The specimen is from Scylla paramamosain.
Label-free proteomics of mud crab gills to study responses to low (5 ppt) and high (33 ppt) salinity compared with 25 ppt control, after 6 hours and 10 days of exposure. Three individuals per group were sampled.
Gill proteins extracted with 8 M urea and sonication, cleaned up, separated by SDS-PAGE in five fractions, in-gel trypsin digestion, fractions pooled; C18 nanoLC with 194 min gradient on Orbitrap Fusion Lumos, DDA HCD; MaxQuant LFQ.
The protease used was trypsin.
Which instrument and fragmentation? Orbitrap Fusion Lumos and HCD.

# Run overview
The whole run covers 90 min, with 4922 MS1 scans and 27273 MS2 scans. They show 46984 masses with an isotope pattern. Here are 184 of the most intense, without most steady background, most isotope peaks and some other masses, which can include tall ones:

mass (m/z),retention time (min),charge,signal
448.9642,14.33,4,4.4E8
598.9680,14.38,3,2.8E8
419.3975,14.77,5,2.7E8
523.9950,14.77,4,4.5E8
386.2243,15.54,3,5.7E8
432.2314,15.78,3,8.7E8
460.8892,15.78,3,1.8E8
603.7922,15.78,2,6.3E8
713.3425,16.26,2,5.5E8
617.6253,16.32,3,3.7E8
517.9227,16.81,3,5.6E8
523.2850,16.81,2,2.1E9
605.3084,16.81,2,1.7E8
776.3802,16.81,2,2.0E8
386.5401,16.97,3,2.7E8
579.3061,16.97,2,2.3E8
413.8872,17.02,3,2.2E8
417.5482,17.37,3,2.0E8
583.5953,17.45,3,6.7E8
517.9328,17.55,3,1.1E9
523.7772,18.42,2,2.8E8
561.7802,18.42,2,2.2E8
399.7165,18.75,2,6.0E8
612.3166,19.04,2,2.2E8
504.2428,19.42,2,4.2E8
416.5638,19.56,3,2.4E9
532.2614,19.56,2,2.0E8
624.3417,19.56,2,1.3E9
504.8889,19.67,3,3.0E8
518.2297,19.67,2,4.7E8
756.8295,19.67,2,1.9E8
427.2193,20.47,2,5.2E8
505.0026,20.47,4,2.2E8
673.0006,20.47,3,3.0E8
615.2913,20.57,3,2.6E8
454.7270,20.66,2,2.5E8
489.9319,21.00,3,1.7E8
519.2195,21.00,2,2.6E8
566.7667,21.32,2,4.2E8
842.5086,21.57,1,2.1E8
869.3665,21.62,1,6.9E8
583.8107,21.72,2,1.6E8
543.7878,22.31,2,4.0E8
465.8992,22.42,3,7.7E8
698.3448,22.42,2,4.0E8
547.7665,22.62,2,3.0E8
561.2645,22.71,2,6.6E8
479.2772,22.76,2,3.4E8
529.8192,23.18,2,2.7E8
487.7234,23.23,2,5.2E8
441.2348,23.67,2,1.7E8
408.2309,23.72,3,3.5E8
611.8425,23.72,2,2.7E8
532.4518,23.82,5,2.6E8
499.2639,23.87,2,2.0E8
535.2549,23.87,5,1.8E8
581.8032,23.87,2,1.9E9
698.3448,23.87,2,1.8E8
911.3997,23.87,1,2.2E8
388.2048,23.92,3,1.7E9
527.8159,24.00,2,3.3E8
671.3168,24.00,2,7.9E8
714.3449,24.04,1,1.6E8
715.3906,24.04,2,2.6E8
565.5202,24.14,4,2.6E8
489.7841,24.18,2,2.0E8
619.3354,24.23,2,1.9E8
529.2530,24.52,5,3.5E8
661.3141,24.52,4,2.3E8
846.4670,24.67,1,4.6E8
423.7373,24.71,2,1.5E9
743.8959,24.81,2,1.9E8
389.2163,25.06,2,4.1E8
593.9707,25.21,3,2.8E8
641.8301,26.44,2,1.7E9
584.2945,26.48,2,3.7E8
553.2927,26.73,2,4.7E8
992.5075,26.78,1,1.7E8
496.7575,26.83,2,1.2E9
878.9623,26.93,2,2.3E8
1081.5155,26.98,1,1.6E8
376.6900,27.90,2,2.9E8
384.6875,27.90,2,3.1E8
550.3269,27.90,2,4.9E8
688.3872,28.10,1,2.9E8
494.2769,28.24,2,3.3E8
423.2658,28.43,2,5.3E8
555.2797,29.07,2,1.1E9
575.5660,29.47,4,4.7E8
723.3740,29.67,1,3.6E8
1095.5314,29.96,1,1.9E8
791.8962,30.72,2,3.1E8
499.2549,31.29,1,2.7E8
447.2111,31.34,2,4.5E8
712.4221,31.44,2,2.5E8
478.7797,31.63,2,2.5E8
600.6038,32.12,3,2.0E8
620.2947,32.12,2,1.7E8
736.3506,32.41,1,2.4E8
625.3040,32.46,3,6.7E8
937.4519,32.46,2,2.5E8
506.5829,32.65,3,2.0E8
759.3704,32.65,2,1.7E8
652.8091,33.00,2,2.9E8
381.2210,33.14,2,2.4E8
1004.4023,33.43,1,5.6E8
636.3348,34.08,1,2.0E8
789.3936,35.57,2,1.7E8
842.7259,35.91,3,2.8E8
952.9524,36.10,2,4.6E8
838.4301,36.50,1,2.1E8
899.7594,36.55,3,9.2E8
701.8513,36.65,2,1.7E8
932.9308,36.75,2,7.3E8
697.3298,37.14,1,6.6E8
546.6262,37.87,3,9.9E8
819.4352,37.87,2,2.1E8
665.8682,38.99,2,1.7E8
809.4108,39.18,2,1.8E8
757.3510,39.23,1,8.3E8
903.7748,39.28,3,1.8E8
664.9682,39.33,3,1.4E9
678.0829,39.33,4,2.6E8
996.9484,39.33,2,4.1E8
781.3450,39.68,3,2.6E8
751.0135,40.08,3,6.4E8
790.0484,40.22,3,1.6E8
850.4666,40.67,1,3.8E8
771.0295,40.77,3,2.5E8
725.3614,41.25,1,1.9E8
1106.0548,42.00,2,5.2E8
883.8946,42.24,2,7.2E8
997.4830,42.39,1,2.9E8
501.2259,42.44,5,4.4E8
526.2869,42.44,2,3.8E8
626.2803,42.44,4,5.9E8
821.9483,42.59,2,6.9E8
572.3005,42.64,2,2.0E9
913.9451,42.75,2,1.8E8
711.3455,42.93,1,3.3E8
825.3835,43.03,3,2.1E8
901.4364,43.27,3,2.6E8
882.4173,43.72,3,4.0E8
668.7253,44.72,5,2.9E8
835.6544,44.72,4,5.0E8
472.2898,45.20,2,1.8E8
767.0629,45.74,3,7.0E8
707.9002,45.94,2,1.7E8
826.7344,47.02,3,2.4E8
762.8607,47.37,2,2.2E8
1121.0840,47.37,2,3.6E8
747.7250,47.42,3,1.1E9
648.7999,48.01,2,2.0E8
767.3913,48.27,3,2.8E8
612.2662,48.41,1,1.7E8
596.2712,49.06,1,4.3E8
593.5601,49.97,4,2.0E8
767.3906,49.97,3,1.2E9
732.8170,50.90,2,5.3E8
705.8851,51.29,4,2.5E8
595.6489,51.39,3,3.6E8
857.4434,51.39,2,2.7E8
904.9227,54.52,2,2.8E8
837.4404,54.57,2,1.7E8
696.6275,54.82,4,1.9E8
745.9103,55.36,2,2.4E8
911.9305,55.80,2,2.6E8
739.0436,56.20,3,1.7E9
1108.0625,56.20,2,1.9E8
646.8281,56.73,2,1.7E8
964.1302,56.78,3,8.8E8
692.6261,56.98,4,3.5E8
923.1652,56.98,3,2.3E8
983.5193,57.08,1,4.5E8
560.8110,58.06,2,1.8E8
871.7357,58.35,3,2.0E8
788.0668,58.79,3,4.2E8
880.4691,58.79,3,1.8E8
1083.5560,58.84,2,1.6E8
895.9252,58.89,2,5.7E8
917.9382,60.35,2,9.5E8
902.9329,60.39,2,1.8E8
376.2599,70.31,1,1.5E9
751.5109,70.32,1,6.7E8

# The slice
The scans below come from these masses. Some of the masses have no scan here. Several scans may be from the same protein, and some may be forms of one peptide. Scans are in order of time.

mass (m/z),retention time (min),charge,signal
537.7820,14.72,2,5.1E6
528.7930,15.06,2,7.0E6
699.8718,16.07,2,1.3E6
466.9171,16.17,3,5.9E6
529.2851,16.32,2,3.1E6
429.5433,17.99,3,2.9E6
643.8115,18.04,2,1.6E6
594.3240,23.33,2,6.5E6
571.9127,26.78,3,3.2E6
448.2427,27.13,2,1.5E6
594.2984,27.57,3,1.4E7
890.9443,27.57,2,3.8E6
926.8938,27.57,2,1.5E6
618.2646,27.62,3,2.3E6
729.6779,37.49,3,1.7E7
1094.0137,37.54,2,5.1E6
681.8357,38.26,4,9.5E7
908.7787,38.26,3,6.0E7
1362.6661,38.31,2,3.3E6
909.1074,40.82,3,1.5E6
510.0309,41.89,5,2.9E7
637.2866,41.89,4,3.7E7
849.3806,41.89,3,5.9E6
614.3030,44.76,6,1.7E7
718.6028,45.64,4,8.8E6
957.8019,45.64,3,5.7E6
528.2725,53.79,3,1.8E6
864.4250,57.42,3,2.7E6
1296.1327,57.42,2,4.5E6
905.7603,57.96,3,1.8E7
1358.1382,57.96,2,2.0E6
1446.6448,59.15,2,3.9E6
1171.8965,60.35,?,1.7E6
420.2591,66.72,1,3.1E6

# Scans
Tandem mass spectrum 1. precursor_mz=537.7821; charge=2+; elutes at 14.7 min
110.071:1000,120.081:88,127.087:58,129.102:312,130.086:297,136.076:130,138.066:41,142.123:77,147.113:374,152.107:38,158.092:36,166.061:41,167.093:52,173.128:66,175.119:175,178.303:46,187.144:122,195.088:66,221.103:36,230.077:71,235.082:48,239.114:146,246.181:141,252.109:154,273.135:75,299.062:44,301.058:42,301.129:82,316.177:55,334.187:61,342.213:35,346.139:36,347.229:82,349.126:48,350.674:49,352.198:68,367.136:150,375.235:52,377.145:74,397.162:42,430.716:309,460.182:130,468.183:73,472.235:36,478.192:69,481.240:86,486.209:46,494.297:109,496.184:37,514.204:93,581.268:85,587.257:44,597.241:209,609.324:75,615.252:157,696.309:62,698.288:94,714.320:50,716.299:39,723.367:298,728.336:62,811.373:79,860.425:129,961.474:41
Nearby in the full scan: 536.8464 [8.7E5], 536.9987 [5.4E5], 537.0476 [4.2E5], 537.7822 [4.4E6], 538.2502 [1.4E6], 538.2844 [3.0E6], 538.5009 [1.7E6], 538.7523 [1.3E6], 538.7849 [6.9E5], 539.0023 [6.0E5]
Explained peaks: 110.071 = imm. H, 147.113 = y1, 129.102 = y1-H2O, 430.716 = y7^2, 723.367 = y6, 130.086 = y1-NH3, 252.109 = int. HN, 367.136 = int. HND, 239.114 = int. TH, 246.181 = y2, 860.425 = y7, 187.144 = a2, 494.297 = y4, 514.204 = int. HNDF, 120.081 = imm. F, 481.240 = y8^2, 581.268 = b5, 347.229 = y3, 811.373 = b7-H2O, 609.324 = y5, 377.145 = int. NDF, 468.183 = int. THND, 230.077 = int. ND, 478.192 = int. NDFT, 352.198 = b3, 728.336 = b6, 334.187 = b3-H2O, 961.474 = y8, 472.235 = y8-H2O^2, 221.103 = int. TH-H2O
Possible sequences:
#1 LTHNDFTVK	99%
Source protein: a variant or close relative of Tyrosinase copper-binding domain-containing protein (O3P69_015363, A0AAW0T582)

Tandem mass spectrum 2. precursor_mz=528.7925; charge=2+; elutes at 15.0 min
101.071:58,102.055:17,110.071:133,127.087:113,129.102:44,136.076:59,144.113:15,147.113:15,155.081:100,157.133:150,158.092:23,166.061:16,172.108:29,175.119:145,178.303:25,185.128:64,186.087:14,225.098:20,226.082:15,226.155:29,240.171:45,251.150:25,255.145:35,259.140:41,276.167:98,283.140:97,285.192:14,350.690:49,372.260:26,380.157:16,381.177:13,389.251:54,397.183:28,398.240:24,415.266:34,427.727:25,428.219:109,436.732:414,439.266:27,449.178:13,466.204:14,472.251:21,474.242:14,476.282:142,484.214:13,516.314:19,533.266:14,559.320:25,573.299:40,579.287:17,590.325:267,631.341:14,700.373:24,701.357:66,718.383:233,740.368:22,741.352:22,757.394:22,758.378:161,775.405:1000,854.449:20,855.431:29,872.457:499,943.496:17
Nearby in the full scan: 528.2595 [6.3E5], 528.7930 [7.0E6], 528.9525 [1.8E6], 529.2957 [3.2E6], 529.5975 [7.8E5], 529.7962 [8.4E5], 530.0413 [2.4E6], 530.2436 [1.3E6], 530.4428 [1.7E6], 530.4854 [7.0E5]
Explained peaks: 775.405 = y7, 872.457 = y8, 436.732 = y8^2, 590.325 = y5, 718.383 = y6, 758.378 = y7-NH3, 157.133 = a2, 175.119 = y1, 476.282 = y4, 127.087 = int. PG-CO, 428.219 = y8-NH3^2, 155.081 = int. PG, 276.167 = y2, 283.140 = int. PGQ, 701.357 = y6-NH3, 185.128 = b2, 101.071 = imm. Q, 389.251 = y3, 350.690 = y6-H2O^2, 259.140 = y2-NH3, 573.299 = y5-NH3, 855.431 = y8-NH3, 397.183 = int. PGQN, 427.727 = y8-H2O^2, 700.373 = y6-H2O, 158.092 = y1-NH3, 757.394 = y7-H2O, 472.251 = y9^2, 854.449 = y8-H2O, 943.496 = y9, 186.087 = int. GQ, 484.214 = int. PGQNS
Possible sequences:
#1 LAPGQNSITR	99%
Source protein: a variant or close relative of Tyrosinase copper-binding domain-containing protein (O3P69_015363, A0AAW0T582)

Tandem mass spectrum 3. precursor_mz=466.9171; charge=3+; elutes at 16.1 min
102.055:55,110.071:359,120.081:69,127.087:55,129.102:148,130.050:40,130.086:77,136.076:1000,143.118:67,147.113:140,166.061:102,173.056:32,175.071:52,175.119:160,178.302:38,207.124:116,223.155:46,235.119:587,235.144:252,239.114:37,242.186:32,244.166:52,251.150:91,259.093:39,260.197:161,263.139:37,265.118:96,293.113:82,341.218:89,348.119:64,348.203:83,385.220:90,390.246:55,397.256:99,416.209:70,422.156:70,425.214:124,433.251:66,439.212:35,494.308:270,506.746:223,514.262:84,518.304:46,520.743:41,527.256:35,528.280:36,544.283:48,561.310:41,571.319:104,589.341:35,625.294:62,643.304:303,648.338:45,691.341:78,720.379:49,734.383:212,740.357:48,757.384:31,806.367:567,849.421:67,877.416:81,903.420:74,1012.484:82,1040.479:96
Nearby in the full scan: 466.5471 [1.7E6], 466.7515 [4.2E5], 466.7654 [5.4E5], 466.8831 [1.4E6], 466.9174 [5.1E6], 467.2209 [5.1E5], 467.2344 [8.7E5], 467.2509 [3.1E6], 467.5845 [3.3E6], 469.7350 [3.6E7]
Explained peaks: 136.076 = imm. Y, 110.071 = imm. H, 494.308 = y4, 235.144 = a2, 260.197 = y2, 129.102 = y1-H2O, 147.113 = y1, 397.256 = y3, 385.220 = int. IRD, 514.262 = int. EIRD, 348.203 = int. PHL, 130.086 = y1-NH3, 422.156 = int. YEE, 102.055 = imm. E, 263.139 = b2, 528.280 = int. EEIR, 242.186 = y2-H2O
Possible sequences:
#1 VYEEIRDPHLK	99%
Source protein: a variant or close relative of Tyrosinase copper-binding domain-containing protein (O3P69_015363, A0AAW0T582)

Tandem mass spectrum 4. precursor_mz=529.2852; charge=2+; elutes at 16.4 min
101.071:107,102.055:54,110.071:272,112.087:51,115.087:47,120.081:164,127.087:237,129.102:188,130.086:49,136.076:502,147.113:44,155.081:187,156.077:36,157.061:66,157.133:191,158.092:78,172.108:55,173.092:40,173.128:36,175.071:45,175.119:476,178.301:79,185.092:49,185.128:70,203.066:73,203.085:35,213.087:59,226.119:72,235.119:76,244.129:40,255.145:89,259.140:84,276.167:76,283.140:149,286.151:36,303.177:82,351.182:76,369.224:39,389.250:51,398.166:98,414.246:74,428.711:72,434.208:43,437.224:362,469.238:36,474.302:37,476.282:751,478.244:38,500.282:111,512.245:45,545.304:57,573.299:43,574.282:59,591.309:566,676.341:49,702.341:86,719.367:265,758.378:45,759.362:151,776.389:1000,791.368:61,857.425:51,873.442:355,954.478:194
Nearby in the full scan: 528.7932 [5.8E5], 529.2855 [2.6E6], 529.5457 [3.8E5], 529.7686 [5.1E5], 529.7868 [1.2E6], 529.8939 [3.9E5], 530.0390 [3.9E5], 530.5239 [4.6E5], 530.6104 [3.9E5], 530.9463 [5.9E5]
Against scan 2, this peptide measures about 0.99 Da heavier. The peaks in common include that scan's b2, y1, y2, y3 and y4. Shifted by that mass, divided by the ion's charge: that scan's y5 to 591.309, y6 to 719.367, y7 to 776.389, y8 to 873.442, y8^2 to 437.224.
Explained peaks: 776.389 = y7, 476.282 = y4, 591.309 = y5, 175.119 = y1, 437.224 = y8^2, 873.442 = y8, 719.367 = y6, 127.087 = int. PG-CO, 157.133 = a2, 155.081 = int. PG, 759.362 = y7-NH3, 283.140 = int. PGQ, 101.071 = imm. Q, 398.166 = int. PGQN[+0.9840], 702.341 = y6-NH3, 259.140 = y2-NH3, 158.092 = y1-NH3, 351.182 = y6-H2O^2, 276.167 = y2, 203.066 = int. N[+0.9840]S, 226.119 = int. APG, 428.711 = y8-NH3^2, 185.128 = b2, 574.282 = y5-NH3, 112.087 = imm. R-NH3, 389.250 = y3, 758.378 = y7-H2O, 175.071 = int. N[+0.9840]S-CO, 573.299 = y5-H2O
Possible sequences:
#1 LAPGQN[+0.9840]SITR	99%
Source protein: a variant or close relative of Tyrosinase copper-binding domain-containing protein (O3P69_015363, A0AAW0T582)

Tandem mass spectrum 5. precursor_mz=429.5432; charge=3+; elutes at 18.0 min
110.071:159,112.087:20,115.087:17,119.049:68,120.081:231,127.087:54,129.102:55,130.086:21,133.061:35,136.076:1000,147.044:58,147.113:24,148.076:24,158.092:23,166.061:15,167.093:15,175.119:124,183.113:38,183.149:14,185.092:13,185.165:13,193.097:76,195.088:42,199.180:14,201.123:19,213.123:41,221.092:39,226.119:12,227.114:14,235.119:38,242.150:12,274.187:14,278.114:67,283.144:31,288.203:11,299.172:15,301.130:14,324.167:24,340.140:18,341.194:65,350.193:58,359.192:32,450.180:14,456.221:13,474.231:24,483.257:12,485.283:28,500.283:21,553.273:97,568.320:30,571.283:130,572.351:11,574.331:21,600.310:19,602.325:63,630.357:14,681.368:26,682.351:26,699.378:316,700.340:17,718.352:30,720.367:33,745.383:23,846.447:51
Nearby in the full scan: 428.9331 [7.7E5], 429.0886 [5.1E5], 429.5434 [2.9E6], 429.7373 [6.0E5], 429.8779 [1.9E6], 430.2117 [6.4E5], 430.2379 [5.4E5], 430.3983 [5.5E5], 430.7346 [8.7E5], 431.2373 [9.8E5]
Explained peaks: 136.076 = imm. Y, 699.378 = y6, 120.081 = imm. F, 553.273 = y10-H2O^2, 193.097 = a2, 278.114 = b3, 341.194 = int. PSR, 602.325 = y5, 350.193 = y6^2, 129.102 = y1-H2O, 846.447 = y7, 221.092 = b2, 359.192 = y3, 682.351 = y6-NH3, 681.368 = y6-H2O, 147.113 = y1, 130.086 = y1-NH3, 112.087 = imm. R-NH3, 456.221 = int. SRPD, 185.092 = int. PS
Possible sequences:
#1 YGGYFPSRPDK	99%
Source protein: a variant or close relative of Tyrosinase copper-binding domain-containing protein (O3P69_015363, A0AAW0T582)

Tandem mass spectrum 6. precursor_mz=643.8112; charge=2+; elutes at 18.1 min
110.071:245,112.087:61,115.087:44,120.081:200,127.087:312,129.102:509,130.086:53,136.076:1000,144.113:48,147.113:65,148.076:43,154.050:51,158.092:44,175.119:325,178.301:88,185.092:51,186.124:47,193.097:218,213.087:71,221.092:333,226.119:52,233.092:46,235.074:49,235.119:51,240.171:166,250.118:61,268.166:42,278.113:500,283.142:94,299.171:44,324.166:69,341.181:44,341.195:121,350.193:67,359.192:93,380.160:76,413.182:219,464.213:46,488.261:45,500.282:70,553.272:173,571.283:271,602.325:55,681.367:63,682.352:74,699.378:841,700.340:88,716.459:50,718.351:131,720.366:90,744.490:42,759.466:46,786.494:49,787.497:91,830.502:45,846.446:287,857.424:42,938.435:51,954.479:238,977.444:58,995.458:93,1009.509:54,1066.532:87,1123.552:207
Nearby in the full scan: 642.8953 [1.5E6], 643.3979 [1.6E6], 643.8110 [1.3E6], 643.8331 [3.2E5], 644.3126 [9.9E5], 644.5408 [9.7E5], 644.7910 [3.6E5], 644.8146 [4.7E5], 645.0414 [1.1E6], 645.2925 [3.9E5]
The same neutral mass as scan 5, at another charge and at about the same time. Shared peaks include scan 5's b2, b3, y1, y3, y5, y6, y6^2 and y7.
Explained peaks: 136.076 = imm. Y, 699.378 = y6, 129.102 = y1-H2O, 278.113 = b3, 221.092 = b2, 846.446 = y7, 193.097 = a2, 1123.552 = y10, 120.081 = imm. F, 553.272 = y10-H2O^2, 341.195 = int. PSR, 359.192 = y3, 1066.532 = y9, 682.352 = y6-NH3, 213.087 = int. PD, 350.193 = y6^2, 147.113 = y1, 681.367 = y6-H2O, 112.087 = imm. R-NH3, 250.118 = a3, 602.325 = y5, 1009.509 = y8, 130.086 = y1-NH3, 185.092 = int. PS, 488.261 = int. FPSR, 341.181 = y3-H2O
Possible sequences:
#1 YGGYFPSRPDK	99%
Source protein: a variant or close relative of Tyrosinase copper-binding domain-containing protein (O3P69_015363, A0AAW0T582)

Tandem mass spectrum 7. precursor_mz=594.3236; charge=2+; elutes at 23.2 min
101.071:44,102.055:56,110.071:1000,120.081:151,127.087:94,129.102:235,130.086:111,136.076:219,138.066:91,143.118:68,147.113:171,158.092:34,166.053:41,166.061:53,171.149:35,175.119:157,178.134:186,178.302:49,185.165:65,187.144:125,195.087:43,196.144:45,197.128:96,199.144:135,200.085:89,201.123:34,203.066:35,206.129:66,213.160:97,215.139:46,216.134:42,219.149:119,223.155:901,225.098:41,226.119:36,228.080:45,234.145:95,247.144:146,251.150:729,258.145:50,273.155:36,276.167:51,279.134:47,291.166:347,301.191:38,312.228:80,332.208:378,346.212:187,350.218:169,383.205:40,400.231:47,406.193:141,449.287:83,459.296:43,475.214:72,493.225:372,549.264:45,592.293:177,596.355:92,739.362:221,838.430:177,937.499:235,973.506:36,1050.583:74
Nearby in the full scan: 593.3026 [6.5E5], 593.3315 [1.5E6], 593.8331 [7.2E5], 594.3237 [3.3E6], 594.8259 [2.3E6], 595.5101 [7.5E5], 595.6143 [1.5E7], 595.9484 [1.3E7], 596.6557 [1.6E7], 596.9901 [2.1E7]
Explained peaks: 110.071 = imm. H, 223.155 = a2, 251.150 = b2, 332.208 = b3-H2O, 493.225 = y5, 291.166 = y3, 129.102 = y1-H2O, 937.499 = y9, 739.362 = y7, 346.212 = int. VVF, 592.293 = y6, 838.430 = y8, 147.113 = y1, 350.218 = b3, 120.081 = imm. F, 247.144 = int. VF, 406.193 = y4, 199.144 = int. VV, 219.149 = int. VF-CO, 130.086 = y1-NH3, 213.160 = int. LV, 234.145 = y2, 596.355 = b5, 449.287 = b4, 312.228 = int. LVV, 1050.583 = y10, 475.214 = y5-H2O, 185.165 = int. LV-CO, 459.296 = int. LVVF, 216.134 = y2-H2O, 273.155 = y3-H2O, 171.149 = int. VV-CO, 203.066 = int. SD
Possible sequences:
#1 HLVVFVSDGSK	99%
Source protein: a variant or close relative of Tyrosinase copper-binding domain-containing protein (O3P69_015363, A0AAW0T582)

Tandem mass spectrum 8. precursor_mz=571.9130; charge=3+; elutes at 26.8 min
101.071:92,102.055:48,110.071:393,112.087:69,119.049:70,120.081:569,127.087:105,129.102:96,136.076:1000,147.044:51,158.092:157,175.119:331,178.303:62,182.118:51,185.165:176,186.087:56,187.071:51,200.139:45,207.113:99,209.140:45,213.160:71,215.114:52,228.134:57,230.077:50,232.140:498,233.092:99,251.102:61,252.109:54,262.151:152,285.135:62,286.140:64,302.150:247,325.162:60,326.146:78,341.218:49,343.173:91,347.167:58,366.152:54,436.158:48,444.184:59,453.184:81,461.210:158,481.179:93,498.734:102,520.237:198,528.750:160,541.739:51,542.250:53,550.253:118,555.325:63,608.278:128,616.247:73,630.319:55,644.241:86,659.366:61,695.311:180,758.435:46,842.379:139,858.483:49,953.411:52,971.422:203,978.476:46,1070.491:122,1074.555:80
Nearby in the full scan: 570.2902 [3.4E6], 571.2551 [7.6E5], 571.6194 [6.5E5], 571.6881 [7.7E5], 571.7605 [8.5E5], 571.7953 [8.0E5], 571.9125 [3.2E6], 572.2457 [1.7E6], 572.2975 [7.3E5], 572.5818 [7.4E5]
Explained peaks: 136.076 = imm. Y, 120.081 = imm. F, 232.140 = y2, 110.071 = imm. H, 175.119 = y1, 971.422 = y8, 695.311 = y6, 461.210 = y4, 158.092 = y1-NH3, 842.379 = y7, 608.278 = y5, 1070.491 = y9, 481.179 = int. DNNH, 644.241 = b5, 616.247 = a5, 112.087 = imm. R-NH3, 251.102 = a2, 444.184 = y4-NH3, 347.167 = y3, 366.152 = int. NNH, 252.109 = int. NH, 953.411 = y8-H2O, 215.114 = y2-NH3, 230.077 = int. DN, 102.055 = imm. E
Possible sequences:
#1 YDNNHVEFSFNDGR	99%
Source protein: a variant or close relative of Tyrosinase copper-binding domain-containing protein (O3P69_015363, A0AAW0T582)

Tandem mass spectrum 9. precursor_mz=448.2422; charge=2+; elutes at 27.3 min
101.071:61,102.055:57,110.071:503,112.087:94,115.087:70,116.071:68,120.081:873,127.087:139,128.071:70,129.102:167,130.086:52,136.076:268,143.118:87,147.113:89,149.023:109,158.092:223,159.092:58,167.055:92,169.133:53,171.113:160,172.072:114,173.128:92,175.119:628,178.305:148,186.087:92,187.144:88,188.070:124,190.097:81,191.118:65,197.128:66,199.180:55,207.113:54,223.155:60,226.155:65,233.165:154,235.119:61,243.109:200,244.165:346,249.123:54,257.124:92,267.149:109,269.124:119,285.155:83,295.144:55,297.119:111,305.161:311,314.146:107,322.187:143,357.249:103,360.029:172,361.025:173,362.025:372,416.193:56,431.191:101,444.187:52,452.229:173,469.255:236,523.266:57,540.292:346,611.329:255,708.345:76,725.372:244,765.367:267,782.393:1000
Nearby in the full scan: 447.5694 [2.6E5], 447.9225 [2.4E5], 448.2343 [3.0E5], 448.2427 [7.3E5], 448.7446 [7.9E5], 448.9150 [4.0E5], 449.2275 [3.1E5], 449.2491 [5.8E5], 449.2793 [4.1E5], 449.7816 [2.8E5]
Explained peaks: 782.393 = y7, 120.081 = imm. F, 175.119 = y1, 540.292 = y4, 305.161 = y2-NH3, 765.367 = y7-NH3, 611.329 = y5, 725.372 = y6, 469.255 = y3, 158.092 = y1-NH3, 243.109 = int. GNA, 452.229 = y3-NH3, 171.113 = b2, 322.187 = y2, 172.072 = int. GN, 267.149 = int. FF-CO, 314.146 = int. GNAA, 112.087 = imm. R-NH3, 257.124 = int. NAA, 186.087 = int. NA, 143.118 = a2, 285.155 = b3, 708.345 = y6-NH3, 523.266 = y4-NH3, 295.144 = int. FF
Possible sequences:
#1 IGNAAFFR	99%
Source protein: a variant or close relative of Tyrosinase copper-binding domain-containing protein (O3P69_015363, A0AAW0T582)

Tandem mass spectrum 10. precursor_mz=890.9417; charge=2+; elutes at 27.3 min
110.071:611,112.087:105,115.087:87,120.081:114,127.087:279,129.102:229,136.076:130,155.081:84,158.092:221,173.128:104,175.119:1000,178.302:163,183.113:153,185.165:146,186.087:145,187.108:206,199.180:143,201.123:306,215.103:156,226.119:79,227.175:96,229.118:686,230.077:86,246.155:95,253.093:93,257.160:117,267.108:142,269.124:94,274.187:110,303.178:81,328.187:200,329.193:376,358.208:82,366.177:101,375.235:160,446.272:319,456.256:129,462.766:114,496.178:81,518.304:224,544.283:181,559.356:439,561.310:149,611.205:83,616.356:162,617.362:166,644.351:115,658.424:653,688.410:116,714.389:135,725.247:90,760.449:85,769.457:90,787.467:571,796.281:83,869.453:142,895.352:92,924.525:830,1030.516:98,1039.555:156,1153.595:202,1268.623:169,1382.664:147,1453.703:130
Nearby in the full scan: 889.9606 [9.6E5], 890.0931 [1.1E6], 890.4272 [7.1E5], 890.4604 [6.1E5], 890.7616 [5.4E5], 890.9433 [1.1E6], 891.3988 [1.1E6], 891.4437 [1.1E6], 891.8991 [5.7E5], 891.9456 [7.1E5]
Explained peaks: 175.119 = y1, 924.525 = y8, 229.118 = b2, 658.424 = y6, 110.071 = imm. H, 787.467 = y7, 559.356 = y5, 446.272 = y4, 201.123 = a2, 158.092 = y1-NH3, 187.108 = int. DV-CO, 1153.595 = y10, 328.187 = b3, 1268.623 = y11, 375.235 = y3, 1039.555 = y9, 215.103 = int. DV, 1382.664 = y12, 186.087 = int. AN, 267.108 = int. HE, 1453.703 = y13, 257.160 = y2-NH3, 462.766 = y8^2, 274.187 = y2, 112.087 = imm. R-NH3, 366.177 = int. HEV, 253.093 = int. DH, 769.457 = y7-H2O, 230.077 = int. NN[+0.9840], 358.208 = y3-NH3, 496.178 = int. NDHE
Possible sequences:
#1 IDVANN[+0.9840]NDHEVLATVR	95%
Source protein: a variant or close relative of Tyrosinase copper-binding domain-containing protein (O3P69_015363, A0AAW0T582)

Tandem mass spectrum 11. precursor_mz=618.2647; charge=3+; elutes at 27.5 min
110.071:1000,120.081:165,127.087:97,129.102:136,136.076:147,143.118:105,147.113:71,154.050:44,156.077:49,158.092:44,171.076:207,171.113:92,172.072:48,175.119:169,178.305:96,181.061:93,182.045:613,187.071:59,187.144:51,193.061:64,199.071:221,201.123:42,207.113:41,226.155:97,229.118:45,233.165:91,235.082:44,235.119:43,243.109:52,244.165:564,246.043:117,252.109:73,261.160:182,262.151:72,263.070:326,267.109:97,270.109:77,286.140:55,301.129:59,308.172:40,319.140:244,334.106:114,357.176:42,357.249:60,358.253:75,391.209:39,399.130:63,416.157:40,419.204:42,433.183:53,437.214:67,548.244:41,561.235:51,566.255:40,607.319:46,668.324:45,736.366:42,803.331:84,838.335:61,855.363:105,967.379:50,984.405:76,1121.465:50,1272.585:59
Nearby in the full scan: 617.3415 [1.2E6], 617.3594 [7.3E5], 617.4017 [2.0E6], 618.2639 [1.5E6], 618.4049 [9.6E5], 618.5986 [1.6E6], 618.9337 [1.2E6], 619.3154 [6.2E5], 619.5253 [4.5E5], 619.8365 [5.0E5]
Explained peaks: 110.071 = imm. H, 263.070 = b2, 319.140 = y2, 199.071 = b2-CH4SO, 120.081 = imm. F, 136.076 = imm. Y, 334.106 = b3, 855.363 = y7, 270.109 = b3-CH4SO, 984.405 = y8, 437.214 = int. EGLH, 838.335 = y7-NH3, 301.129 = y2-H2O, 286.140 = int. VEG, 561.235 = y9^2, 1121.465 = y9, 967.379 = y8-NH3, 668.324 = b7-CH4SO, 357.176 = int. AVEG, 416.157 = y3-NH3, 308.172 = int. GLH
Possible sequences:
#1 DM[+15.9949]AVEGLHESTSFNHY	90%
Source protein: a variant or close relative of Tyrosinase copper-binding domain-containing protein (O3P69_015363, A0AAW0T582)

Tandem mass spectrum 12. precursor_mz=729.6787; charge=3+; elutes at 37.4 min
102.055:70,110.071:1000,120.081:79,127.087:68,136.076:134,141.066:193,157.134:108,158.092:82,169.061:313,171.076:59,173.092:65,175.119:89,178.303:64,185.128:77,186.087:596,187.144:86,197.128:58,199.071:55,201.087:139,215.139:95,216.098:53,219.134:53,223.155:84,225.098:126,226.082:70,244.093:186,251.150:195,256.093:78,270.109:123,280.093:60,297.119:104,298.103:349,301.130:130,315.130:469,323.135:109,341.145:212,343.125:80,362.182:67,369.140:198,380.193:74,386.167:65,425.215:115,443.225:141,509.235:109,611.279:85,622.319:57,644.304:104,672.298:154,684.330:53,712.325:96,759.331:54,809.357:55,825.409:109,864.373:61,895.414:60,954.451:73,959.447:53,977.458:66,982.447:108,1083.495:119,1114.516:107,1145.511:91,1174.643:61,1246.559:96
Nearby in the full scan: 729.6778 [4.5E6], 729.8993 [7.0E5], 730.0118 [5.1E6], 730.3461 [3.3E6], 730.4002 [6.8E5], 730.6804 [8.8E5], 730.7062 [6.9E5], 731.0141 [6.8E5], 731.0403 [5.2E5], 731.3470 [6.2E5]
Explained peaks: 110.071 = imm. H, 186.087 = b2, 315.130 = b3, 298.103 = b3-NH3, 169.061 = b2-NH3, 369.140 = b4-NH3, 251.150 = int. LH, 244.093 = int. NE, 443.225 = y4, 201.087 = int. EA, 136.076 = imm. Y, 301.130 = int. YH, 225.098 = int. HS, 425.215 = y4-H2O, 509.235 = int. HLEE, 157.134 = int. AL-CO, 1114.516 = y9, 297.119 = b3-H2O, 215.139 = int. LT, 187.144 = int. LT-CO, 223.155 = int. LH-CO, 158.092 = a2, 185.128 = int. AL, 380.193 = int. ELH, 102.055 = imm. E, 226.082 = int. NE-H2O, 362.182 = int. ELH-H2O, 977.458 = y8, 173.092 = int. EA-CO, 386.167 = b4, 864.373 = y7, 197.128 = int. LT-H2O, 959.447 = y8-H2O, 219.134 = y2, 216.098 = int. NE-CO
Possible sequences:
#1 ANEALTSGSELHLEEYHSSL	90%
Source protein: a variant or close relative of Tyrosinase copper-binding domain-containing protein (O3P69_015363, A0AAW0T582)

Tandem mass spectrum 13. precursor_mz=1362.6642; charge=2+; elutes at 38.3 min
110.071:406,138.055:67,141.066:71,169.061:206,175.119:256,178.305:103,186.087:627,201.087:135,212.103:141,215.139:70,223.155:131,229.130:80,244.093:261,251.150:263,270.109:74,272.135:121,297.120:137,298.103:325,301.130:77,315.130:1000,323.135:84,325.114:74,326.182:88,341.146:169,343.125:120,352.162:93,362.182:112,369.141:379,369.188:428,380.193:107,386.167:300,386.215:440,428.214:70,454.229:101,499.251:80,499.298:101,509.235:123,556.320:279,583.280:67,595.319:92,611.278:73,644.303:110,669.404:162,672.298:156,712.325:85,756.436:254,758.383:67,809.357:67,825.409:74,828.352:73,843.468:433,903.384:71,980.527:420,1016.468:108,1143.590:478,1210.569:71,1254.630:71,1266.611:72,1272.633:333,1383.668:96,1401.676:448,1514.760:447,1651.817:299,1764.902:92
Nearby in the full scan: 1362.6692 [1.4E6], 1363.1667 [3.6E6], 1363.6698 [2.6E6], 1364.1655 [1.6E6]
Relative to scan 12, this peptide measures about 537.30 Da heavier. The peaks in common include scan 12's b2, b3 and b4. Shifted by that mass: scan 12's y2 to 756.436 (y7 here), y4 to 980.527 (y9 here), y7 to 1401.676 (y12 here), y8 to 1514.760 (y13 here), y9 to 1651.817 (y14 here).
Explained peaks: 315.130 = b3, 186.087 = b2, 1143.590 = y10, 1401.676 = y12, 1514.760 = y13, 386.215 = y3, 843.468 = y8, 369.188 = y3-NH3, 980.527 = y9, 110.071 = imm. H, 369.141 = b4-NH3, 1272.633 = y11, 298.103 = b3-NH3, 386.167 = b4, 1651.817 = y14, 556.320 = y5, 251.150 = int. LH, 244.093 = int. NE, 175.119 = y1, 756.436 = y7, 169.061 = b2-NH3, 669.404 = y6, 212.103 = int. PN, 297.120 = b3-H2O, 201.087 = int. EA, 223.155 = int. LH-CO, 509.235 = int. HLEE, 272.135 = y2-NH3, 362.182 = int. ELH-H2O, 380.193 = int. ELH, 499.298 = y4, 1383.668 = y12-H2O, 1764.902 = y15, 499.251 = b5, 301.130 = int. YH, 1266.611 = b24-H2O^2, 1210.569 = b12, 1254.630 = y11-H2O, 428.214 = int. NEAL, 215.139 = int. LT
Possible sequences:
#1 ANEALTSGSELHLEEYHSSLGLPNR	99%
Source protein: a variant or close relative of Tyrosinase copper-binding domain-containing protein (O3P69_015363, A0AAW0T582)

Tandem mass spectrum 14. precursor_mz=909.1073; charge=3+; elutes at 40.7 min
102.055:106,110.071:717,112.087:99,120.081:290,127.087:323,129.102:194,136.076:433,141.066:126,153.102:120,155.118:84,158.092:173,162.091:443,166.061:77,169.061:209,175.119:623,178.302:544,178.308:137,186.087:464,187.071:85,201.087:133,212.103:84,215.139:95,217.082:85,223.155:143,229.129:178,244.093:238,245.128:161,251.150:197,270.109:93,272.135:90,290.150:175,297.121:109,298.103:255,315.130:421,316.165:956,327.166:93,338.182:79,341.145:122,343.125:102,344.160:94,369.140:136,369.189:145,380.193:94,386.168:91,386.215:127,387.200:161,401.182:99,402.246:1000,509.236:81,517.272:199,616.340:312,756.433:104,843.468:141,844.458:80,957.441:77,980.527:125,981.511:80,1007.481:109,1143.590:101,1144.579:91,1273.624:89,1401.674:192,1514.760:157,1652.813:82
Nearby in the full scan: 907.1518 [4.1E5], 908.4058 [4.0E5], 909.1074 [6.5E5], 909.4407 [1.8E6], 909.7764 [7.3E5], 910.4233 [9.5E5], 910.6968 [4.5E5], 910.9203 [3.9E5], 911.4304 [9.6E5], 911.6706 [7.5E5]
Explained peaks: none
Possible sequences: no confident match

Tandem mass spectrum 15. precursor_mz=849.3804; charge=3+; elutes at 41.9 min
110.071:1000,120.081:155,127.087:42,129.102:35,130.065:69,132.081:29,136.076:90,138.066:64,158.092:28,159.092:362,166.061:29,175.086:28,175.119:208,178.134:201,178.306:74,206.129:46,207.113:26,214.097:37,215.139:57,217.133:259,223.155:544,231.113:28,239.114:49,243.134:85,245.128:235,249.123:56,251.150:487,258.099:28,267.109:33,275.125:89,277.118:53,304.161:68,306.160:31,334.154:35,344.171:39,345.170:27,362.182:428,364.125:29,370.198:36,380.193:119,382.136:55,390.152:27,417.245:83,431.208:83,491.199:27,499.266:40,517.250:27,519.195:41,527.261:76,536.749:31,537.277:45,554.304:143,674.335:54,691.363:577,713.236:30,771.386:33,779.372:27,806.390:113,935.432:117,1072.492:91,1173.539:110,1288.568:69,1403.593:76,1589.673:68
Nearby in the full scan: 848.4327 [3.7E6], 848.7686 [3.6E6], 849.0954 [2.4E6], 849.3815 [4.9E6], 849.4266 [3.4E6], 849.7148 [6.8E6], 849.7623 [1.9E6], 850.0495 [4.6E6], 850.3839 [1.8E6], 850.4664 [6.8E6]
Explained peaks: 110.071 = imm. H, 691.363 = y5, 223.155 = a2, 251.150 = b2, 362.182 = b3-H2O, 159.092 = imm. W, 217.133 = int. FP-CO, 245.128 = int. FP, 175.119 = y1, 120.081 = imm. F, 554.304 = y4, 380.193 = b3, 935.432 = y7, 806.390 = y6, 1173.539 = y9, 1072.492 = y8, 275.125 = int. HH, 243.134 = int. LE, 431.208 = int. PFW, 417.245 = y3, 527.261 = b4, 1403.593 = y11, 1288.568 = y10, 1589.673 = y12, 304.161 = y2, 215.139 = int. LE-CO, 249.123 = int. EF-CO, 382.136 = int. HED, 674.335 = y5-NH3, 277.118 = int. EF, 239.114 = int. TH, 537.277 = y4-NH3, 519.195 = int. HEDH, 499.266 = a4, 334.154 = int. FW, 771.386 = b6, 267.109 = int. HE, 306.160 = int. FW-CO, 536.749 = y8^2, 364.125 = int. HED-H2O, 158.092 = y1-NH3, 517.250 = int. HHIE, 390.152 = int. DHH
Possible sequences:
#1 HLEFPFWWDDTHEDHHIER	99%
Source protein: a variant or close relative of Tyrosinase copper-binding domain-containing protein (O3P69_015363, A0AAW0T582)

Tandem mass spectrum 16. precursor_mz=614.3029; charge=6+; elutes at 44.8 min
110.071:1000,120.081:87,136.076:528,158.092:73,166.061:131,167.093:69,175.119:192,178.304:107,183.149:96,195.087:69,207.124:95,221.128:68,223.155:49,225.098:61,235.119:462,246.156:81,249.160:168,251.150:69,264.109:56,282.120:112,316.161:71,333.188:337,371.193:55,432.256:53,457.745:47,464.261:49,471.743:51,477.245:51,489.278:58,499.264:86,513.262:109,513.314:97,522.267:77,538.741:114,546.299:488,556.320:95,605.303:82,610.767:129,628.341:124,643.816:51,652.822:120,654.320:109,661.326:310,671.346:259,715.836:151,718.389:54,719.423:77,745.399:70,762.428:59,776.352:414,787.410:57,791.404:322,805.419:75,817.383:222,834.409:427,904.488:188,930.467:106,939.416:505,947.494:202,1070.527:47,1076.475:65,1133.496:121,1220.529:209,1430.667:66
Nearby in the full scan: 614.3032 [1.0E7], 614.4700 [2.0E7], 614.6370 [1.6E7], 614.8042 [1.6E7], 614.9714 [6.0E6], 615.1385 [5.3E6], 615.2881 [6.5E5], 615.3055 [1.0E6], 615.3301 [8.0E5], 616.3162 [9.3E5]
Explained peaks: 110.071 = imm. H, 136.076 = imm. Y, 939.416 = y9, 546.299 = y6, 235.119 = int. PH, 776.352 = y8, 333.188 = y3, 661.326 = y7, 1220.529 = y12, 947.494 = b7, 175.119 = y1, 249.160 = a2, 715.836 = y14^2, 610.767 = y12^2, 1133.496 = y11, 538.741 = y10^2, 282.120 = int. SGH, 930.467 = b7-NH3, 556.320 = int. DK[+43.0058]IR, 207.124 = int. PH-CO, 120.081 = imm. F, 605.303 = int. PHLEQ, 246.156 = y2, 158.092 = y1-NH3, 316.161 = y3-NH3, 251.150 = int. HL, 167.093 = int. GH-CO, 195.087 = int. GH, 1430.667 = y14, 1076.475 = y10, 225.098 = int. SH, 489.278 = y5, 264.109 = int. SGH-H2O, 371.193 = int. LEQ, 718.389 = int. PHLEQL, 432.256 = y4, 477.245 = int. PHLE, 223.155 = int. HL-CO
Possible sequences:
#1 IYDK[+43.0058]IRDPHLEQLSHTFNPLSGHYDDGGVSAR	20%
#2 [+43.0058]-IYDKIRDPHLEQLSHTFNPLSGHYDDGGVSAR	15%
#3 other	65%
The fragments leave the site open.
Source protein: Tyrosinase copper-binding domain-containing protein (O3P69_015363, A0AAW0T582), if the peptide is right

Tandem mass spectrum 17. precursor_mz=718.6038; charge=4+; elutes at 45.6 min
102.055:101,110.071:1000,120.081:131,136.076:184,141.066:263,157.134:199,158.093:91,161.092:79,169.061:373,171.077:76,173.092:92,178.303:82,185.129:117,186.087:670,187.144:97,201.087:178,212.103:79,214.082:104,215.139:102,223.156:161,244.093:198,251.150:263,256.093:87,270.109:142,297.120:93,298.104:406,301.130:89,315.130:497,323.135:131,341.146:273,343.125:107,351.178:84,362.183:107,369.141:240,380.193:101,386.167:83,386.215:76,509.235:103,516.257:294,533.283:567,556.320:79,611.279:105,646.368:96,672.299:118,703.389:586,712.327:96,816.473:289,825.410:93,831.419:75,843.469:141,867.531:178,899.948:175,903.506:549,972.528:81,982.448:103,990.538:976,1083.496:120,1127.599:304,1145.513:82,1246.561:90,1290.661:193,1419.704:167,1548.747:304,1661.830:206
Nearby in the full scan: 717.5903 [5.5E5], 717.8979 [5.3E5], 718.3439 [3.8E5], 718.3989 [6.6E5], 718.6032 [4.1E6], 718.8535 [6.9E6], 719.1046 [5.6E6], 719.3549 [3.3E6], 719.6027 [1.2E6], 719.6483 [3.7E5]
Compared with scan 13, this peptide measures about 147.07 Da heavier. Recurring here: scan 13's b2, b3 and b4. Moved by the same mass: scan 13's y3 to 533.283 (y4 here), y4 to 646.368 (y5 here), y5 to 703.389 (y6 here), y6 to 816.473 (y7 here), y7 to 903.506 (y8 here).
Explained peaks: 110.071 = imm. H, 990.538 = y9, 186.087 = b2, 703.389 = y6, 533.283 = y4, 903.506 = y8, 315.130 = b3, 298.104 = b3-NH3, 169.061 = b2-NH3, 1127.599 = y10, 1548.747 = y13, 516.257 = y4-NH3, 816.473 = y7, 251.150 = int. LH, 369.141 = b4-NH3, 1661.830 = y14, 157.134 = int. AL-CO, 244.093 = int. NE, 1290.661 = y11, 136.076 = imm. Y, 201.087 = int. EA, 899.948 = y15^2, 1419.704 = y12, 223.156 = int. LH-CO, 120.081 = imm. F, 185.129 = int. AL, 362.183 = int. ELH-H2O, 509.235 = int. HLEE, 215.139 = int. LT, 380.193 = int. ELH, 102.055 = imm. E, 187.144 = int. LT-CO, 646.368 = y5, 297.120 = b3-H2O, 173.092 = int. EA-CO, 158.093 = a2, 301.130 = int. YH, 386.167 = b4, 972.528 = y9-H2O, 212.103 = int. PN, 831.419 = y14^2
Possible sequences:
#1 ANEALTSGSELHLEEYHSSLGLPNRF	99%
Source protein: a variant or close relative of Tyrosinase copper-binding domain-containing protein (O3P69_015363, A0AAW0T582)

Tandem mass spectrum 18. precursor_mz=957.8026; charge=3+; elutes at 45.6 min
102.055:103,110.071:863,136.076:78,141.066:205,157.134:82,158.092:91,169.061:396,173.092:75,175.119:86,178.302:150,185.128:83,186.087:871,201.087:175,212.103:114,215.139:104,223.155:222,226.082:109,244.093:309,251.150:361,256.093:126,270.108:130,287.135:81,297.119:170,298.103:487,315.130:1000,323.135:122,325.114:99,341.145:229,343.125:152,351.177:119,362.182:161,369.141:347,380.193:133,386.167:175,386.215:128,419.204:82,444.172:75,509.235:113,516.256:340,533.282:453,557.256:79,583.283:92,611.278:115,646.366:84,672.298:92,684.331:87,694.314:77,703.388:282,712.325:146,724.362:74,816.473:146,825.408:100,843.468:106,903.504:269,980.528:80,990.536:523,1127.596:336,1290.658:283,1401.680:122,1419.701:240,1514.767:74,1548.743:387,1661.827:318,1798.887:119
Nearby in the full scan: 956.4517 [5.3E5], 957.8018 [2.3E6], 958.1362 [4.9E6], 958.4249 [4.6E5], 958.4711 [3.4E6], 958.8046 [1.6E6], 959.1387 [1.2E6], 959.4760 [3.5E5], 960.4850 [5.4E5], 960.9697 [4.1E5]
Same neutral mass as scan 17, in a different charge state and at about the same time. The peaks in common include that scan's y7, y8, y9, y10, y11, y12, y13 and y14.
Explained peaks: 315.130 = b3, 186.087 = b2, 110.071 = imm. H, 990.536 = y9, 298.103 = b3-NH3, 533.282 = y4, 169.061 = b2-NH3, 1548.743 = y13, 251.150 = int. LH, 369.141 = b4-NH3, 516.256 = y4-NH3, 1127.596 = y10, 1661.827 = y14, 244.093 = int. NE, 1290.658 = y11, 703.388 = y6, 903.504 = y8, 1419.701 = y12, 223.155 = int. LH-CO, 386.167 = b4, 201.087 = int. EA, 297.119 = b3-H2O, 362.182 = int. ELH-H2O, 816.473 = y7, 380.193 = int. ELH, 1401.680 = y12-H2O, 1798.887 = y15, 212.103 = int. PN, 509.235 = int. HLEE, 226.082 = int. NE-H2O, 215.139 = int. LT, 102.055 = imm. E, 158.092 = a2, 646.366 = y5, 185.128 = int. AL, 419.204 = y3-NH3, 157.134 = int. AL-CO, 287.135 = a3, 136.076 = imm. Y, 173.092 = int. EA-CO
Possible sequences:
#1 ANEALTSGSELHLEEYHSSLGLPNRF	99%
Source protein: a variant or close relative of Tyrosinase copper-binding domain-containing protein (O3P69_015363, A0AAW0T582)

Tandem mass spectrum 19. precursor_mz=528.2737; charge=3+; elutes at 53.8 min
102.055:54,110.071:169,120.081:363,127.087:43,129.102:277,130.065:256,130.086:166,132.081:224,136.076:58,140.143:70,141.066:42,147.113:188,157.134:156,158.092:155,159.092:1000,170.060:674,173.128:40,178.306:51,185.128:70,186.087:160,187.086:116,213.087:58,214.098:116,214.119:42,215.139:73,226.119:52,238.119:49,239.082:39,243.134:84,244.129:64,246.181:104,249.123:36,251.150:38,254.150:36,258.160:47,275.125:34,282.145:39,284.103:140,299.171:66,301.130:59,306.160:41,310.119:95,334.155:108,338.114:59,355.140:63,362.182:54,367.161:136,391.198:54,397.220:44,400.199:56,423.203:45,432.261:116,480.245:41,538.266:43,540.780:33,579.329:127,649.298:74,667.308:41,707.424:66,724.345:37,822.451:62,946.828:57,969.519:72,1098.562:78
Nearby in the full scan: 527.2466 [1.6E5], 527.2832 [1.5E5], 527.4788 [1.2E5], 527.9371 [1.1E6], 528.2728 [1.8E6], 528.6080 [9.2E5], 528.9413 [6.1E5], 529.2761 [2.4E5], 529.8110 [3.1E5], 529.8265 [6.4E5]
Explained peaks: 159.092 = imm. W, 120.081 = imm. F, 129.102 = y1-H2O, 147.113 = y1, 130.086 = y1-NH3, 284.103 = b2-NH3, 579.329 = y4, 432.261 = y3, 246.181 = y2, 1098.562 = y8, 969.519 = y7, 707.424 = y5, 299.171 = int. NAI, 355.140 = b3-NH3, 822.451 = y6, 301.130 = b2, 391.198 = int. FDK, 102.055 = imm. E, 538.266 = int. FDKF, 540.780 = y8-H2O^2
Possible sequences:
#1 WNAIEFDKFWVK	99%
Source protein: a variant or close relative of Tyrosinase copper-binding domain-containing protein (O3P69_015363, A0AAW0T582)

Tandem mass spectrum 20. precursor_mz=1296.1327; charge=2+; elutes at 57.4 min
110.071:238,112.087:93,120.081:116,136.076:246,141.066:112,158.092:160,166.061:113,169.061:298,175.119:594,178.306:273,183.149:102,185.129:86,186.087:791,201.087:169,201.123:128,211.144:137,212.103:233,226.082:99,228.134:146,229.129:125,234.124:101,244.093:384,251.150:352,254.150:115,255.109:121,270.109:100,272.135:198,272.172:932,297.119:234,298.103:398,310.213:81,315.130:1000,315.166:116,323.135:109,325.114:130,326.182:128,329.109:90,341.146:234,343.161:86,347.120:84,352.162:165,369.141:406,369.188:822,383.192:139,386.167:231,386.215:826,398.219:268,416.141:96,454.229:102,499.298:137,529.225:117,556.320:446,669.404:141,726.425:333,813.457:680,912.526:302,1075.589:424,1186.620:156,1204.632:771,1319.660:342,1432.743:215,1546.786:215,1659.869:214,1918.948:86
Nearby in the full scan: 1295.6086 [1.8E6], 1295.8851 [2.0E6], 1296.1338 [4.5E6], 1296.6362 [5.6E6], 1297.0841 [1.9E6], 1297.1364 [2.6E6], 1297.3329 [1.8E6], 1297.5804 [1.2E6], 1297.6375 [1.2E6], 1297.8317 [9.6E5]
Explained peaks: 315.130 = b3, 386.215 = y3, 369.188 = y3-NH3, 186.087 = b2, 1204.632 = y11, 813.457 = y8, 175.119 = y1, 556.320 = y5, 1075.589 = y10, 369.141 = b4-NH3, 298.103 = b3-NH3, 244.093 = int. NE, 1319.660 = y12, 726.425 = y7, 912.526 = y9, 169.061 = b2-NH3, 136.076 = imm. Y, 297.119 = b3-H2O, 212.103 = int. PN, 386.167 = b4, 1546.786 = y14, 1432.743 = y13, 1659.869 = y15, 272.135 = y2-NH3, 201.087 = int. EA, 158.092 = a2, 1186.620 = y11-H2O, 228.134 = int. LN, 669.404 = y6, 211.144 = int. LP, 499.298 = y4, 201.123 = int. LS, 315.166 = int. SGLG, 183.149 = int. LP-CO, 226.082 = int. NE-H2O, 112.087 = imm. R-NH3, 1918.948 = y18, 343.161 = int. DLN, 185.129 = int. AL, 347.120 = int. SGSD
Possible sequences:
#1 ANEALSSGSDLNLDEYVSGLGLPNR	99%
Source protein: a variant or close relative of Tyrosinase copper-binding domain-containing protein (O3P69_015363, A0AAW0T582)

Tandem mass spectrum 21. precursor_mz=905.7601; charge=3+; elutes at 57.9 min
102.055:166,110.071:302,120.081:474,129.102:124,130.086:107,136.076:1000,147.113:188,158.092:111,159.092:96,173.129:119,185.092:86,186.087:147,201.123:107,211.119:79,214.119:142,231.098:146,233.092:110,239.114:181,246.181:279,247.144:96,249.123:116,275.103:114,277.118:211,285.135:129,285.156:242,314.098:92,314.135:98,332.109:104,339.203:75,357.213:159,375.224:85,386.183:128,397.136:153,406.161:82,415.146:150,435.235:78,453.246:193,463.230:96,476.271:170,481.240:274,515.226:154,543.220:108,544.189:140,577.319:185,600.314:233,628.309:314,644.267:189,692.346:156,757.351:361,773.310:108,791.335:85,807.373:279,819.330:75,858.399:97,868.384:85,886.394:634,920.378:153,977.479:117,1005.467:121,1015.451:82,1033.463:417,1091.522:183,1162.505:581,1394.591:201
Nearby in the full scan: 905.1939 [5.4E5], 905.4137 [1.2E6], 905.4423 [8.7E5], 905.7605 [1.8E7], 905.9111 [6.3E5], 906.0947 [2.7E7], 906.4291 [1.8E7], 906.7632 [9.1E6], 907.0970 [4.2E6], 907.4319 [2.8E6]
Explained peaks: 136.076 = imm. Y, 886.394 = b7, 1162.505 = b9, 120.081 = imm. F, 1033.463 = b8, 757.351 = b6, 628.309 = b5, 110.071 = imm. H, 807.373 = y7, 246.181 = y2, 481.240 = b4, 285.156 = int. VNA, 600.314 = a5, 277.118 = int. FE, 1394.591 = b11-H2O, 453.246 = a4, 147.113 = y1, 577.319 = y5, 1091.522 = y10, 239.114 = int. TH, 476.271 = y4, 102.055 = imm. E, 357.213 = y3-H2O, 692.346 = y6, 515.226 = int. ETHF, 186.087 = int. NA, 231.098 = int. ET, 214.119 = int. VN, 285.135 = int. HF, 386.183 = int. THF, 129.102 = y1-H2O, 1005.467 = a8, 173.129 = int. SL-CO, 977.479 = y9, 249.123 = int. FE-CO, 158.092 = int. NA-CO, 543.220 = int. HFEE, 201.123 = int. SL, 130.086 = y1-NH3, 332.109 = int. DDT, 858.399 = a7, 463.230 = b4-H2O, 314.098 = int. DDT-H2O, 375.224 = y3, 868.384 = b7-H2O, 1015.451 = b8-H2O, 406.161 = int. FEE, 211.119 = int. TH-CO
Possible sequences:
#1 LETHFEEFEYSLVNAVDDTTEVK	99%
Source protein: a variant or close relative of Tyrosinase copper-binding domain-containing protein (O3P69_015363, A0AAW0T582)

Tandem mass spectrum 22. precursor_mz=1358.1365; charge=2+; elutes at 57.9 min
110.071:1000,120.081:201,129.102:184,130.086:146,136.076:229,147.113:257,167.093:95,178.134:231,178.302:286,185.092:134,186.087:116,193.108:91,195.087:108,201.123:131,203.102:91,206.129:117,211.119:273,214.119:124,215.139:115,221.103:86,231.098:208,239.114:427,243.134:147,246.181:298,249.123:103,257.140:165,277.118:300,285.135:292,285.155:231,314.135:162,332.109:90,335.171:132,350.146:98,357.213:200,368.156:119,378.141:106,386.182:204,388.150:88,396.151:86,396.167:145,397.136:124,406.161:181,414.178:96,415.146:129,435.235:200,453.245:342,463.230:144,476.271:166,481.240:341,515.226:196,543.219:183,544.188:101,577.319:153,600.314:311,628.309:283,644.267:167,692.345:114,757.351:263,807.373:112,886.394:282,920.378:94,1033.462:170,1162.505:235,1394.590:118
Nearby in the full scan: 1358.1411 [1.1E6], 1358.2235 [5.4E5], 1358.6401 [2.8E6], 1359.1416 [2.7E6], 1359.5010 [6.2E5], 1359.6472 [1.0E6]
The same neutral mass as scan 21, in a different charge state and at about the same time. The peaks in common include scan 21's b8, b9, y1, y2, y4, y5, y6 and y7.
Explained peaks: 110.071 = imm. H, 239.114 = int. TH, 453.245 = a4, 481.240 = b4, 600.314 = a5, 277.118 = int. FE, 246.181 = y2, 285.135 = int. HF, 628.309 = b5, 886.394 = b7, 211.119 = int. TH-CO, 757.351 = b6, 147.113 = y1, 1162.505 = b9, 285.155 = int. VNA, 136.076 = imm. Y, 231.098 = int. ET, 386.182 = int. THF, 120.081 = imm. F, 357.213 = y3-H2O, 515.226 = int. ETHF, 129.102 = y1-H2O, 543.219 = int. HFEE, 406.161 = int. FEE, 1033.462 = b8, 476.271 = y4, 257.140 = int. HF-CO, 577.319 = y5, 243.134 = b2, 130.086 = y1-NH3, 396.167 = int. HFE-H2O, 463.230 = b4-H2O, 185.092 = int. TT-H2O, 201.123 = int. SL, 214.119 = int. VN, 368.156 = int. ETH, 1394.590 = b11-H2O, 186.087 = int. NA, 215.139 = a2, 692.345 = y6, 807.373 = y7, 249.123 = int. FE-CO, 350.146 = int. ETH-H2O, 414.178 = int. HFE, 203.102 = int. TT, 332.109 = int. DDT, 388.150 = int. FEE-H2O, 221.103 = int. TH-H2O
Possible sequences:
#1 LETHFEEFEYSLVNAVDDTTEVK	99%
Source protein: a variant or close relative of Tyrosinase copper-binding domain-containing protein (O3P69_015363, A0AAW0T582)

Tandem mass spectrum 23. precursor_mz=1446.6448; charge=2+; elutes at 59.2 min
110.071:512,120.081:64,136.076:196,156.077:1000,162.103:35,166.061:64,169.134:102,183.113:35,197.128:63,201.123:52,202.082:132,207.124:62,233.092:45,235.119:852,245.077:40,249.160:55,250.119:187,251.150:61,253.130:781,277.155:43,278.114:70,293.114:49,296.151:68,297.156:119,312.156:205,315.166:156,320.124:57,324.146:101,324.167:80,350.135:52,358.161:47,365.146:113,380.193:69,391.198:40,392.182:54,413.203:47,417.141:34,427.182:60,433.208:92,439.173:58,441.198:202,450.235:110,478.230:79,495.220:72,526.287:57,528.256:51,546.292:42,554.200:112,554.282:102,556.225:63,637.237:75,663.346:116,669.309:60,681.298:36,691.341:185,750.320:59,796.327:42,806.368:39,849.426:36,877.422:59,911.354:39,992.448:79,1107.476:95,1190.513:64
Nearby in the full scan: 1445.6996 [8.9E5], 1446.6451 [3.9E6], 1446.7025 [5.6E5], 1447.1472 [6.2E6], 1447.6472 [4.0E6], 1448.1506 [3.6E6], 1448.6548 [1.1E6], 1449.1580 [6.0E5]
Explained peaks: 156.077 = y1, 235.119 = y2-H2O, 253.130 = y2, 110.071 = imm. H, 312.156 = int. DPV, 441.198 = int. PVDE, 136.076 = imm. Y, 691.341 = int. PVDELH, 315.166 = b3, 297.156 = b3-H2O, 365.146 = int. SNY, 554.200 = int. HWDD, 450.235 = a4, 554.282 = int. PVDEL, 324.167 = y3, 478.230 = b4, 495.220 = int. DELH, 380.193 = int. ELH, 120.081 = imm. F, 427.182 = int. DPVD, 439.173 = int. HWD, 392.182 = int. YLD, 201.123 = b2, 350.135 = int. YEG, 528.256 = y5, 358.161 = int. DEL, 391.198 = int. NYL, 183.113 = b2-H2O, 417.141 = int. WDD
Possible sequences:
#1 LSNYLDPVDELHWDDM[+15.9949]IYEGFAPH	40%
#2 other	60%
Source protein: a variant or close relative of Tyrosinase copper-binding domain-containing protein (O3P69_015363, A0AAW0T582), if the peptide is right

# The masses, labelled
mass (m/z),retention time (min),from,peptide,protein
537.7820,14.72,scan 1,LTHNDFTVK,a variant or close relative of Tyrosinase copper-binding domain-containing protein (A0AAW0T582)
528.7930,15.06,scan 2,LAPGQNSITR,a variant or close relative of Tyrosinase copper-binding domain-containing protein (A0AAW0T582)
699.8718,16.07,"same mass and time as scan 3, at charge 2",VYEEIRDPHLK,a variant or close relative of Tyrosinase copper-binding domain-containing protein (A0AAW0T582)
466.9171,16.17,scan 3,VYEEIRDPHLK,a variant or close relative of Tyrosinase copper-binding domain-containing protein (A0AAW0T582)
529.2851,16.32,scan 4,LAPGQN[+0.9840]SITR,a variant or close relative of Tyrosinase copper-binding domain-containing protein (A0AAW0T582)
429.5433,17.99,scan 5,YGGYFPSRPDK,a variant or close relative of Tyrosinase copper-binding domain-containing protein (A0AAW0T582)
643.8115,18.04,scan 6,YGGYFPSRPDK,a variant or close relative of Tyrosinase copper-binding domain-containing protein (A0AAW0T582)
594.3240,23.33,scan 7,HLVVFVSDGSK,a variant or close relative of Tyrosinase copper-binding domain-containing protein (A0AAW0T582)
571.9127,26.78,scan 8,YDNNHVEFSFNDGR,a variant or close relative of Tyrosinase copper-binding domain-containing protein (A0AAW0T582)
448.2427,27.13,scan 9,IGNAAFFR,a variant or close relative of Tyrosinase copper-binding domain-containing protein (A0AAW0T582)
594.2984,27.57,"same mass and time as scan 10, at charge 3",IDVANN[+0.9840]NDHEVLATVR,a variant or close relative of Tyrosinase copper-binding domain-containing protein (A0AAW0T582)
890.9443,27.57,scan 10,IDVANN[+0.9840]NDHEVLATVR,a variant or close relative of Tyrosinase copper-binding domain-containing protein (A0AAW0T582)
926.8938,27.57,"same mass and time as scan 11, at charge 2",DM[+15.9949]AVEGLHESTSFNHY,a variant or close relative of Tyrosinase copper-binding domain-containing protein (A0AAW0T582)
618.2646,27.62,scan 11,DM[+15.9949]AVEGLHESTSFNHY,a variant or close relative of Tyrosinase copper-binding domain-containing protein (A0AAW0T582)
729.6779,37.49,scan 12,ANEALTSGSELHLEEYHSSL,a variant or close relative of Tyrosinase copper-binding domain-containing protein (A0AAW0T582)
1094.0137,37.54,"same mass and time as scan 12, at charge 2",ANEALTSGSELHLEEYHSSL,a variant or close relative of Tyrosinase copper-binding domain-containing protein (A0AAW0T582)
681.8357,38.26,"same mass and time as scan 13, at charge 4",ANEALTSGSELHLEEYHSSLGLPNR,a variant or close relative of Tyrosinase copper-binding domain-containing protein (A0AAW0T582)
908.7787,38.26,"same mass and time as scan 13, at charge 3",ANEALTSGSELHLEEYHSSLGLPNR,a variant or close relative of Tyrosinase copper-binding domain-containing protein (A0AAW0T582)
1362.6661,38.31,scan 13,ANEALTSGSELHLEEYHSSLGLPNR,a variant or close relative of Tyrosinase copper-binding domain-containing protein (A0AAW0T582)
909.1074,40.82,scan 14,unlabelled,-
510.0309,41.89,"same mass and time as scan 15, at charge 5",HLEFPFWWDDTHEDHHIER,a variant or close relative of Tyrosinase copper-binding domain-containing protein (A0AAW0T582)
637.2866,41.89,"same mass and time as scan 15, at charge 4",HLEFPFWWDDTHEDHHIER,a variant or close relative of Tyrosinase copper-binding domain-containing protein (A0AAW0T582)
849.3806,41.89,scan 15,HLEFPFWWDDTHEDHHIER,a variant or close relative of Tyrosinase copper-binding domain-containing protein (A0AAW0T582)
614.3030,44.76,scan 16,IYDK[+43.0058]IRDPHLEQLSHTFNPLSGHYDDGGVSAR (only a guess),"Tyrosinase copper-binding domain-containing protein (A0AAW0T582), if the peptide is right"
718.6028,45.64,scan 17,ANEALTSGSELHLEEYHSSLGLPNRF,a variant or close relative of Tyrosinase copper-binding domain-containing protein (A0AAW0T582)
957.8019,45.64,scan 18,ANEALTSGSELHLEEYHSSLGLPNRF,a variant or close relative of Tyrosinase copper-binding domain-containing protein (A0AAW0T582)
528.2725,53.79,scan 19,WNAIEFDKFWVK,a variant or close relative of Tyrosinase copper-binding domain-containing protein (A0AAW0T582)
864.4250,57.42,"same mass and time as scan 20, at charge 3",ANEALSSGSDLNLDEYVSGLGLPNR,a variant or close relative of Tyrosinase copper-binding domain-containing protein (A0AAW0T582)
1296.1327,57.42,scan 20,ANEALSSGSDLNLDEYVSGLGLPNR,a variant or close relative of Tyrosinase copper-binding domain-containing protein (A0AAW0T582)
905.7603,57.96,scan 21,LETHFEEFEYSLVNAVDDTTEVK,a variant or close relative of Tyrosinase copper-binding domain-containing protein (A0AAW0T582)
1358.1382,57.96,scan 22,LETHFEEFEYSLVNAVDDTTEVK,a variant or close relative of Tyrosinase copper-binding domain-containing protein (A0AAW0T582)
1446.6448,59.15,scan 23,LSNYLDPVDELHWDDM[+15.9949]IYEGFAPH (only a guess),"a variant or close relative of Tyrosinase copper-binding domain-containing protein (A0AAW0T582), if the peptide is right"
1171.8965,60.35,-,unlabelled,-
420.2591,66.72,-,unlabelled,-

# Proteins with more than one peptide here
- Scans 1, 2, 3, 4, 5, 6, 7, 8, 9, 10, 11, 12, 13, 15, 17, 18, 19, 20, 21 and 22: 16 peptides of Tyrosinase copper-binding domain-containing protein (O3P69_015363, A0AAW0T582) or of its close relatives. Scans 16 and 23 may belong here too.